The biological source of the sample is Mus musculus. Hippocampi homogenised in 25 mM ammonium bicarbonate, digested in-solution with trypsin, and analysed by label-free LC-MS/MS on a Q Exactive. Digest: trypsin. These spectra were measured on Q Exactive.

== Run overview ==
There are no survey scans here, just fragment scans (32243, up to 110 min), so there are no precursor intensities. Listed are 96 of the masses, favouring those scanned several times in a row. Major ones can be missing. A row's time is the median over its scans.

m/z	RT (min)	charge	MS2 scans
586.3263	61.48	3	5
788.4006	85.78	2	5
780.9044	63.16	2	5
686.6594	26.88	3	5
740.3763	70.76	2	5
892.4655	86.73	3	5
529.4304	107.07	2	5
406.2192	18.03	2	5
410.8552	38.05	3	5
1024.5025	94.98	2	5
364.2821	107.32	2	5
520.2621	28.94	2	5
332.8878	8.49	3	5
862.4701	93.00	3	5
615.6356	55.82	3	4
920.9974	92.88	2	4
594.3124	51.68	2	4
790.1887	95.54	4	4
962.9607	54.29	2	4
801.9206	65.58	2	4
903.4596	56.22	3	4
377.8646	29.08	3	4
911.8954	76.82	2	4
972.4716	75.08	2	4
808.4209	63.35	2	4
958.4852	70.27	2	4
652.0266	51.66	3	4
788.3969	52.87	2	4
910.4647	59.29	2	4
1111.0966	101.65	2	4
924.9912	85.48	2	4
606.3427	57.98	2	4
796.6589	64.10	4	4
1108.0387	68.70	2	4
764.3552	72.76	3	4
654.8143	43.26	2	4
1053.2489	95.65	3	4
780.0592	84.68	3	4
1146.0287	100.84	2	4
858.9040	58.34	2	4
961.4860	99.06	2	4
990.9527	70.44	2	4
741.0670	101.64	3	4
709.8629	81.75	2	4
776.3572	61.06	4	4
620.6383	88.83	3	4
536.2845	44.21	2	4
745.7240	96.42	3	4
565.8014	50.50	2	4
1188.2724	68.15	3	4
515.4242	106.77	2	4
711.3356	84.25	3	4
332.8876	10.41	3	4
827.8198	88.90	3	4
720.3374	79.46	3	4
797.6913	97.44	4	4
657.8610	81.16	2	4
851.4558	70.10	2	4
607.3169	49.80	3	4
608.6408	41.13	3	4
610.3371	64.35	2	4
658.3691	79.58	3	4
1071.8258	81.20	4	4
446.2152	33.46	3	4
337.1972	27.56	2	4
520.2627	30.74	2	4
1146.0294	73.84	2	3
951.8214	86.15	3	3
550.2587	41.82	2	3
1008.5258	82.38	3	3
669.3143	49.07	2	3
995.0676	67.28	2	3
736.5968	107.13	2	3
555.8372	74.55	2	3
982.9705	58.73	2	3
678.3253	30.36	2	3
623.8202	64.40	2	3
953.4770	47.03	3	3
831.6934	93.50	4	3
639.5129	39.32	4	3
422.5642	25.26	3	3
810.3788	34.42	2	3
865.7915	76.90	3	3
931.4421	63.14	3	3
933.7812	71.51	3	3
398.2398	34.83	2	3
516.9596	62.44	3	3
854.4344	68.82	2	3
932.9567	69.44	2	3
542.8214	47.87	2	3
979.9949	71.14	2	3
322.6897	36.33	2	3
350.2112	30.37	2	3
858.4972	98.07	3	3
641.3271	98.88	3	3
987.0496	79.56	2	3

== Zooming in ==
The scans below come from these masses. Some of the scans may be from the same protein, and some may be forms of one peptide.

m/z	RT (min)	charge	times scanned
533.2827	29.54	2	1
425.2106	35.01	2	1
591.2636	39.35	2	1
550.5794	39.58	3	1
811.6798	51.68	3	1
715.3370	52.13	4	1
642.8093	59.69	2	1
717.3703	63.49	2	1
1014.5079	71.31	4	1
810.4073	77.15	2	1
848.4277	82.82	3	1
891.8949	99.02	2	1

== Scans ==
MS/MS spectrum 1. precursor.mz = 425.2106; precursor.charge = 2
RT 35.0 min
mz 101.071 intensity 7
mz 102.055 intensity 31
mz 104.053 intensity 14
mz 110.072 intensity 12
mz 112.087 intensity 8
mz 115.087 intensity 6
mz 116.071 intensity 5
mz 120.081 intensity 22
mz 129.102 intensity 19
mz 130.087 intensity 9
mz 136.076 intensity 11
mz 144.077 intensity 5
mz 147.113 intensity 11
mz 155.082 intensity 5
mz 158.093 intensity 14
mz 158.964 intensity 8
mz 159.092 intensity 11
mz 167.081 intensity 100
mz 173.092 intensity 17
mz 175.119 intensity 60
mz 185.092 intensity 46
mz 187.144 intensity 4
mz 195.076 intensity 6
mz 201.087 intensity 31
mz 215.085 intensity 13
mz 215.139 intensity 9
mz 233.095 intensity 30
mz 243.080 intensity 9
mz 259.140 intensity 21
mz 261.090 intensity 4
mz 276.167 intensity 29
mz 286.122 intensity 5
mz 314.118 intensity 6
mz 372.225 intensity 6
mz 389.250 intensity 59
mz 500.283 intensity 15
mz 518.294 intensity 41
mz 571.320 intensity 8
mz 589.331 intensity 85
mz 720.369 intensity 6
Hits:
1. EMAELTR (prob. 99%)
Ions assigned: 102.055 a1; 104.053 immonium M; 112.087 immonium R-NH3; 158.093 y1-NH3; 173.092 AE-CO internal; 175.119 y1; 187.144 LT-CO internal; 201.087 AE internal; 215.139 LT internal; 233.095 a2; 243.080 b2-H2O; 259.140 y2-NH3; 261.090 b2; 276.167 y2; 314.118 b3-H2O; 372.225 y3-NH3; 389.250 y3; 500.283 y4-H2O; 518.294 y4; 571.320 y5-H2O; 589.331 y5; 720.369 y6

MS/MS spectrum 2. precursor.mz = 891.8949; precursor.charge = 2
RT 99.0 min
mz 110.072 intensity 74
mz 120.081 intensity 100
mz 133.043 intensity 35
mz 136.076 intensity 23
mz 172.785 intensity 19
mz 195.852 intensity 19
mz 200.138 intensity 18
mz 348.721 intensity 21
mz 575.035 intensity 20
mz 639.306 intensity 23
Hits:
1. ISSYTSYPM(ox)HDFYR (prob. 60%)
Ions assigned: 110.072 immonium H; 120.081 immonium F; 136.076 immonium Y; 639.306 b6

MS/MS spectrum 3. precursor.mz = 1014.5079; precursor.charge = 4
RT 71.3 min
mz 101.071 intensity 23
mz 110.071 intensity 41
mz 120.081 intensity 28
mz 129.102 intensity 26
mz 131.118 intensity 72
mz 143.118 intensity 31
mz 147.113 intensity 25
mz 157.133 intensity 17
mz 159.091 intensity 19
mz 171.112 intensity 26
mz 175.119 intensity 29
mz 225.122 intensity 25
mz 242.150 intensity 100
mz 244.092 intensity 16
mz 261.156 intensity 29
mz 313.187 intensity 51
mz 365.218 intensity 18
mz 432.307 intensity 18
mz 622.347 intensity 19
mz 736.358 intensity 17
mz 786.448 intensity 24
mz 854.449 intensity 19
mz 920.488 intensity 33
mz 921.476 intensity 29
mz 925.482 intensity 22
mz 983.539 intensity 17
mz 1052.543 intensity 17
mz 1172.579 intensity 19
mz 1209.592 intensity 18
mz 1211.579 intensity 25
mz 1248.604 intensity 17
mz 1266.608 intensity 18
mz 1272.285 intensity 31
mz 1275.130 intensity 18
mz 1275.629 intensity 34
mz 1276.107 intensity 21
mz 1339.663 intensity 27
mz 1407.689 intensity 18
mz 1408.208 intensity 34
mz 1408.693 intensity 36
Hits:
1. LQALDTGWNELHKMWENRQNLLSQSHAYQQFLR (prob. 90%)
Ions assigned: 101.071 immonium Q; 110.071 immonium H; 120.081 immonium F; 159.091 immonium W; 175.119 y1; 225.122 b2-NH3; 242.150 b2; 313.187 b3; 854.449 y6; 925.482 y7; 1209.592 y19^2; 1266.608 y20-NH3^2; 1275.130 y20^2; 1275.629 y20^2 M+1; 1407.689 y22^2

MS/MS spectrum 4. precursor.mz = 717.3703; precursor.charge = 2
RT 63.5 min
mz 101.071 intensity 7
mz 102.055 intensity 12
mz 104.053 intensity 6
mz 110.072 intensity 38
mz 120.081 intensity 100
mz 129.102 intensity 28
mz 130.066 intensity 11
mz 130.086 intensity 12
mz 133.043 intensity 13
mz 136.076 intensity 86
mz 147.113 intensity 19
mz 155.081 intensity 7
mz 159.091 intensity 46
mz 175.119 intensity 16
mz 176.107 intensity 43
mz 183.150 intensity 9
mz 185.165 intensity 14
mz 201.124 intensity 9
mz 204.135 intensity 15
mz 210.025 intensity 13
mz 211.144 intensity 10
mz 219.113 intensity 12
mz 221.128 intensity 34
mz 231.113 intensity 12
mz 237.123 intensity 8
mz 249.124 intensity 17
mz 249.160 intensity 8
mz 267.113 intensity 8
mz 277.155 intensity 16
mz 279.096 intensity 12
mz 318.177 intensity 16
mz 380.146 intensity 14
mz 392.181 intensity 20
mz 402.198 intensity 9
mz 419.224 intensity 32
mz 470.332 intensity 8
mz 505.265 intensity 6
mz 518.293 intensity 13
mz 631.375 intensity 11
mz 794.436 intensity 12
Hits:
1. FTYDLYLVTNGK (prob. 99%)
Ions assigned: 120.081 immonium F; 129.102 y1-H2O; 130.086 y1-NH3; 136.076 immonium Y; 147.113 y1; 201.124 VT internal; 204.135 y2; 221.128 a2; 231.113 b2-H2O; 249.124 b2; 249.160 LY-CO internal; 277.155 LY internal; 279.096 YD internal; 318.177 y3; 380.146 TYD internal; 392.181 YDL internal; 402.198 y4-NH3; 419.224 y4; 505.265 DLYL internal; 518.293 y5; 631.375 y6; 794.436 y7

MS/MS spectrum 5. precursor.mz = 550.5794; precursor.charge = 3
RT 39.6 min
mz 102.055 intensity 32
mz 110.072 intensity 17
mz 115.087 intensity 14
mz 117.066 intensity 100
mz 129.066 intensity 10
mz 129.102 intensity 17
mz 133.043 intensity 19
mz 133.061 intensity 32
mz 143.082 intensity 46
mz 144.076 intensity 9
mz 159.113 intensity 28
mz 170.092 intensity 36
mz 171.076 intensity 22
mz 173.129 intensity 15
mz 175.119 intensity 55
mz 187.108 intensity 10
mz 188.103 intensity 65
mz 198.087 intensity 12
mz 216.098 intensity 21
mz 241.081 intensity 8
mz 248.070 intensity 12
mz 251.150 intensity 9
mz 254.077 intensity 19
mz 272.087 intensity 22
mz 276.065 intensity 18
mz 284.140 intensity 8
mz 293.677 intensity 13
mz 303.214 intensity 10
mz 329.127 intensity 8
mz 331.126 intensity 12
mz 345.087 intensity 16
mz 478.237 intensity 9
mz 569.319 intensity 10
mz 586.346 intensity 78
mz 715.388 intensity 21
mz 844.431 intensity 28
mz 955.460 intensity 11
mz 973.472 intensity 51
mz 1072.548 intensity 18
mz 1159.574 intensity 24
Hits:
1. (cam)-SADC(cam)SVEEEPWKR (prob. 75%)
Ions assigned: 102.055 immonium E; 117.066 a1; 133.043 immonium C(cam); 159.113 SV-CO internal; 175.119 y1; 187.108 SV internal; 188.103 a2; 198.087 b2-H2O; 216.098 b2; 248.070 C(cam)S internal; 276.065 DC(cam) internal; 284.140 PW internal; 293.677 y4^2; 303.214 y2; 331.126 b3; 478.237 y7-H2O^2; 569.319 y4-NH3; 586.346 y4; 715.388 y5; 844.431 y6; 955.460 y7-H2O; 973.472 y7; 1072.548 y8; 1159.574 y9

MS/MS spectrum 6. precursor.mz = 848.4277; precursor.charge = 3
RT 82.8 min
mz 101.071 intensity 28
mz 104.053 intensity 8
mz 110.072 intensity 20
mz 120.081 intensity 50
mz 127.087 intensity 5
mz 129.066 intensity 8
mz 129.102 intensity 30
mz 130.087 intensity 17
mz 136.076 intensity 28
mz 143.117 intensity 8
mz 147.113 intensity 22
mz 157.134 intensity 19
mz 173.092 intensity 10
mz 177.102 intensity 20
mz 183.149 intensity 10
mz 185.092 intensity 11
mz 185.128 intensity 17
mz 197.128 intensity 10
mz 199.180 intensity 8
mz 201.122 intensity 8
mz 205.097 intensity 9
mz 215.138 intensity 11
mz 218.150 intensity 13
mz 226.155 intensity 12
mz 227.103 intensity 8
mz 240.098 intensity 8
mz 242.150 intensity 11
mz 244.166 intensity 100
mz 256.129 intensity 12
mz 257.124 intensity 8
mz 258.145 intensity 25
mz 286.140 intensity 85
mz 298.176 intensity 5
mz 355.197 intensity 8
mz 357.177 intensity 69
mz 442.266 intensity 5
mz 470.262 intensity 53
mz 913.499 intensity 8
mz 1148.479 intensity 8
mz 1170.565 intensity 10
Hits:
1. DGIAIITTAASDMLSEHSFIPEPK (prob. 90%)
Ions assigned: 104.053 immonium M; 110.072 immonium H; 120.081 immonium F; 129.102 y1-H2O; 130.087 y1-NH3; 147.113 y1; 157.134 IA-CO internal; 173.092 TA internal; 185.128 IA internal; 197.128 IT-H2O internal; 201.122 LS internal; 215.138 IT internal; 226.155 y2-H2O; 227.103 PE internal; 242.150 GIA internal; 244.166 y2; 258.145 a3; 286.140 b3; 355.197 y3-H2O; 357.177 b4; 442.266 a5; 470.262 b5

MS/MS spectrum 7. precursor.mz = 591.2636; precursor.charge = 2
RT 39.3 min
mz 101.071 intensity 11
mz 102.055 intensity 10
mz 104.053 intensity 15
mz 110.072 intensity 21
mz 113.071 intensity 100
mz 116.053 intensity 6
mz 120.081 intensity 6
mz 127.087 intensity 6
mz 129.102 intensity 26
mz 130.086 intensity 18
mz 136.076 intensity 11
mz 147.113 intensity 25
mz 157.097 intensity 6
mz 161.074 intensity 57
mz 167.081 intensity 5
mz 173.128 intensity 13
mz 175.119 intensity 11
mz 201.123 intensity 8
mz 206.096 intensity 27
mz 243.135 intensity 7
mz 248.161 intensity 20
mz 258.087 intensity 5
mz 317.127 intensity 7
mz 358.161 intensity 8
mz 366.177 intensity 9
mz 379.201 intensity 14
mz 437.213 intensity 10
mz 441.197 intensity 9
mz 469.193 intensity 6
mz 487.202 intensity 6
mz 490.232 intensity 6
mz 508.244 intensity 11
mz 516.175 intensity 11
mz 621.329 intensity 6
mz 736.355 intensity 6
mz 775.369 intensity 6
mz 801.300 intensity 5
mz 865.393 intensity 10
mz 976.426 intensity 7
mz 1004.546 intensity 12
Hits:
1. (cam)-MQEDIEMTK (prob. 75%)
Ions assigned: 101.071 immonium Q; 102.055 immonium E; 104.053 immonium M; 129.102 y1-H2O; 130.086 y1-NH3; 147.113 y1; 161.074 a1; 248.161 y2; 317.127 b2; 358.161 EDI internal; 379.201 y3; 487.202 EDIE internal; 490.232 y4-H2O; 508.244 y4; 621.329 y5; 736.355 y6; 865.393 y7; 976.426 y8-NH3

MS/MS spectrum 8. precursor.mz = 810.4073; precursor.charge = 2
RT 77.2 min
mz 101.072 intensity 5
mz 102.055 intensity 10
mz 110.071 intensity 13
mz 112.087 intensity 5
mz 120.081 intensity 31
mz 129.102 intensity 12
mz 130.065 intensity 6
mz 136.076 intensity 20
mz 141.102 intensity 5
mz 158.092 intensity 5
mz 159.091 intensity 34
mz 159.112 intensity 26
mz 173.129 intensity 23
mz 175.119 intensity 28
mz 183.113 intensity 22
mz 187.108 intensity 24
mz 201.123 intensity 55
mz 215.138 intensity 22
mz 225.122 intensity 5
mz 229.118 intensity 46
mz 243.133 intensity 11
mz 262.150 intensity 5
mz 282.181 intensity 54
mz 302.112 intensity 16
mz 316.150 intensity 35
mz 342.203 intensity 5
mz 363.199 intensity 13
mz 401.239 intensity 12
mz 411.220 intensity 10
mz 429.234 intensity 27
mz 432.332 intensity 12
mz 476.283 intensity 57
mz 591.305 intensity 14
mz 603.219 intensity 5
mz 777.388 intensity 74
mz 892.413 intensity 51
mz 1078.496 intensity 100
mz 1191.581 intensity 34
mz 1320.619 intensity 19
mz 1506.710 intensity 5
Hits:
1. LSVEIWDWDLTSR (prob. 99%)
Ions assigned: 102.055 immonium E; 112.087 immonium R-NH3; 158.092 y1-NH3; 159.091 immonium W; 159.112 SV-CO internal; 173.129 a2; 175.119 y1; 183.113 b2-H2O; 187.108 SV internal; 201.123 b2; 215.138 LT internal; 225.122 EI-H2O internal; 229.118 VE internal; 243.133 EI internal; 262.150 y2; 282.181 b3-H2O; 302.112 WD internal; 316.150 SVE internal; 342.203 VEI internal; 363.199 y3; 401.239 a4; 411.220 b4-H2O; 429.234 b4; 476.283 y4; 591.305 y5; 603.219 WDWD internal; 777.388 y6; 892.413 y7; 1078.496 y8; 1191.581 y9; 1320.619 y10; 1506.710 y12

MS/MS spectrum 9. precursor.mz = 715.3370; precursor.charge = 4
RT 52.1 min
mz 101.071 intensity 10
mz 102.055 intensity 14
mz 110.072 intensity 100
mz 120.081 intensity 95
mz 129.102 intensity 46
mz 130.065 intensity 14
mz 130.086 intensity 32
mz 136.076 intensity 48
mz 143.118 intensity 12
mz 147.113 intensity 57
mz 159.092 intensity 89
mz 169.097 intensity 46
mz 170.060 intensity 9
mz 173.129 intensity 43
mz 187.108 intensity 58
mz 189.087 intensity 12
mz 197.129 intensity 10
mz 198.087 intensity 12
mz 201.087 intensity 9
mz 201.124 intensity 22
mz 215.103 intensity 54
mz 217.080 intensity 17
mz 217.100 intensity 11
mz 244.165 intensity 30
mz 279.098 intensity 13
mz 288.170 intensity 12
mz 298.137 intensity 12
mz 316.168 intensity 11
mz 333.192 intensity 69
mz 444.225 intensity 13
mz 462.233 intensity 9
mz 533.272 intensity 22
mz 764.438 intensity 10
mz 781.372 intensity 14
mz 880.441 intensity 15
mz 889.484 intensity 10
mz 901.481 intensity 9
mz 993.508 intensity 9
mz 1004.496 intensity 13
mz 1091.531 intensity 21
Hits:
1. VDTVNNMADELINSGH(cam)SDAATIAEWK (prob. 25%)
2. VDTVNNM(cam)ADELINSGHSDAATIAEWK (prob. 5%)
Ions assigned (first sequence): 102.055 immonium E; 110.072 immonium H; 129.102 y1-H2O; 130.086 y1-NH3; 147.113 y1; 159.092 immonium W; 173.129 TV-CO internal; 187.108 a2; 189.087 DT-CO internal; 201.087 AE internal; 201.124 TV internal; 215.103 b2; 217.080 DT internal; 298.137 b3-H2O; 316.168 y2-NH3; 333.192 y2; 444.225 y3-H2O; 462.233 y3; 533.272 y4; 889.484 y8; 1004.496 y9; 1091.531 y10

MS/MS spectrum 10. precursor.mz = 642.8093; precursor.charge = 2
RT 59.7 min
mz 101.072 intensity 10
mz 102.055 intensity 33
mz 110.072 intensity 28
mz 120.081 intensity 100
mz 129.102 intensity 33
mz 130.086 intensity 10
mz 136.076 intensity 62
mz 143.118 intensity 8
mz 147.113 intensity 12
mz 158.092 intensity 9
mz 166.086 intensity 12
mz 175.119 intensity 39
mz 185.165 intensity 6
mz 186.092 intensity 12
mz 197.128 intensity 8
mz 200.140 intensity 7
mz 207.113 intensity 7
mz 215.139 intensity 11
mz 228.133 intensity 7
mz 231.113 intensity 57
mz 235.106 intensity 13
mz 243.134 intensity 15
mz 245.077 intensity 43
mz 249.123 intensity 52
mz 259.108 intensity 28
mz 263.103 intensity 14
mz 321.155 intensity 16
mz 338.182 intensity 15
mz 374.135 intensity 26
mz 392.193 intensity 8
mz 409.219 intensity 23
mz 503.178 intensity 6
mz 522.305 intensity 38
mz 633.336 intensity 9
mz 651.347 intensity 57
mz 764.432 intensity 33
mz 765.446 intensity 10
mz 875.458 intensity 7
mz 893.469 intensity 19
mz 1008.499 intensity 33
Hits:
1. EFDEIELAYR (prob. 99%)
Ions assigned: 102.055 a1; 120.081 immonium F; 136.076 immonium Y; 158.092 y1-NH3; 175.119 y1; 207.113 AY-CO internal; 215.139 EI-CO internal; 235.106 AY internal; 243.134 EI internal; 245.077 DE internal; 249.123 a2; 259.108 b2-H2O; 263.103 FD internal; 321.155 y2-NH3; 338.182 y2; 374.135 b3-H2O; 392.193 y3-NH3; 409.219 y3; 503.178 b4-H2O; 522.305 y4; 633.336 y5-H2O; 651.347 y5; 764.432 y6; 875.458 y7-H2O; 893.469 y7; 1008.499 y8

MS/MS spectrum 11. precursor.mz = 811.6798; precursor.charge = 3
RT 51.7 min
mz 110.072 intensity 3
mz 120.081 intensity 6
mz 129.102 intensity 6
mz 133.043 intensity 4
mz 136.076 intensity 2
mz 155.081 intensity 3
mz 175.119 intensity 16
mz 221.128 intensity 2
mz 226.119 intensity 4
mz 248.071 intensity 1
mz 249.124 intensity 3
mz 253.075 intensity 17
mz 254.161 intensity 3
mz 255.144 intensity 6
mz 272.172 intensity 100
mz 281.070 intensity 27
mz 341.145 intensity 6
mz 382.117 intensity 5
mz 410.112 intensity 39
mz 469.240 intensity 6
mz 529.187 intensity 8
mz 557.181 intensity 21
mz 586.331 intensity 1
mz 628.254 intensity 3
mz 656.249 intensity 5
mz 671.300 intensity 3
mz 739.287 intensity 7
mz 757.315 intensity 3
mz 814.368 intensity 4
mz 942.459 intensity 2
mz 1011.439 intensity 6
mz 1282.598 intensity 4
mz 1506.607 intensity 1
Hits:
1. C(pyrocam)HEFVTFSC(cam)PGADKGPASDDPR (prob. 40%)
Ions assigned: 110.072 immonium H; 120.081 immonium F; 133.043 immonium C(cam); 155.081 PG internal; 175.119 y1; 221.128 TF-CO internal; 226.119 PGA internal; 248.071 SC(cam) internal; 249.124 TF internal; 253.075 a2; 254.161 y2-H2O; 255.144 y2-NH3; 272.172 y2; 281.070 b2; 341.145 PGAD internal; 382.117 a3; 410.112 b3; 469.240 PGADK internal; 529.187 a4; 557.181 b4; 628.254 a5; 656.249 b5; 739.287 b6-H2O; 814.368 y8; 942.459 y9; 1282.598 y13

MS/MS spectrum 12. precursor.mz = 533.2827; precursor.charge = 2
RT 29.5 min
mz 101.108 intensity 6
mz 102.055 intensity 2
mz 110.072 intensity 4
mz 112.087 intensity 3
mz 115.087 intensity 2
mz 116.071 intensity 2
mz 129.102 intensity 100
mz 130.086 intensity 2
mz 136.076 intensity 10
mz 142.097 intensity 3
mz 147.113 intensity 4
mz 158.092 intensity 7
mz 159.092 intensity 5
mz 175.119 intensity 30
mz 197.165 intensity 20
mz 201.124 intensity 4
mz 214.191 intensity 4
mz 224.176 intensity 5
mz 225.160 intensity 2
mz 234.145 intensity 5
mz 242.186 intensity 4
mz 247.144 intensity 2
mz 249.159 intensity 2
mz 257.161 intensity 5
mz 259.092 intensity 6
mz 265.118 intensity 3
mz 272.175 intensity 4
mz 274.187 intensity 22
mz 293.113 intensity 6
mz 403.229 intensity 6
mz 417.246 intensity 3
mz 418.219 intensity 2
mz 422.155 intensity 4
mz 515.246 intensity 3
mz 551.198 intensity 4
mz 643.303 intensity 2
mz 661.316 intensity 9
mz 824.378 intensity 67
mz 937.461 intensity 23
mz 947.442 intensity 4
Hits:
1. KIYEEEVR (prob. 99%)
Ions assigned: 101.108 a1; 102.055 immonium E; 112.087 immonium R-NH3; 136.076 immonium Y; 158.092 y1-NH3; 175.119 y1; 214.191 a2; 224.176 b2-H2O; 225.160 b2-NH3; 242.186 b2; 257.161 y2-NH3; 259.092 EE internal; 265.118 YE-CO internal; 274.187 y2; 293.113 YE internal; 403.229 y3; 422.155 YEE internal; 515.246 y4-NH3; 551.198 YEEE internal; 643.303 y5-H2O; 661.316 y5; 824.378 y6; 937.461 y7

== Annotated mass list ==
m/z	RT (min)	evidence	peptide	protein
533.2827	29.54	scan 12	KIYEEEVR	Gfap
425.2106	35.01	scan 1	EMAELTR	Sptbn1 (or a close relative)
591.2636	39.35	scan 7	(cam)-MQEDIEMTK (uncertain)	Slc1a2, if the peptide is right
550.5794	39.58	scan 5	(cam)-SADC(cam)SVEEEPWKR (uncertain)	Slc1a2, if the peptide is right
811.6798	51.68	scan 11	C(pyrocam)HEFVTFSC(cam)PGADKGPASDDPR (only a guess)	Prkcb, if the peptide is right
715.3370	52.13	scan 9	VDTVNNMADELINSGH(cam)SDAATIAEWK (only a guess)	Sptbn1, if the peptide is right
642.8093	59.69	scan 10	EFDEIELAYR	Grin2b
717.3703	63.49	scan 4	FTYDLYLVTNGK	Grin2b (or a close relative)
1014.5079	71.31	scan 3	LQALDTGWNELHKMWENRQNLLSQSHAYQQFLR	Sptbn1
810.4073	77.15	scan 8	LSVEIWDWDLTSR	Prkcb
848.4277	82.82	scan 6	DGIAIITTAASDMLSEHSFIPEPK	Grin2b
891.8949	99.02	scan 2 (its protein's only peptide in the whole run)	ISSYTSYPM(ox)HDFYR (uncertain)	Fbxo11, if the peptide is right (rests on one peptide)

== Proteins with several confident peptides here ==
- Scans 1 and 3: 2 peptides of Spectrin beta chain, non-erythrocytic 1 (Sptbn1, Q62261). These scans cover residues 833-839 and 1144-1176 of its 2363 residues. 1 of the peptides could also come from a close relative. Scan 9 may belong here too.
- Scans 4, 6 and 10: 3 peptides of Glutamate receptor ionotropic, NMDA 2B (Grin2b, Q01097). These scans cover residues 295-318, 474-485 and 1101-1110 of its 1482 residues. 1 of the peptides could also come from a close relative.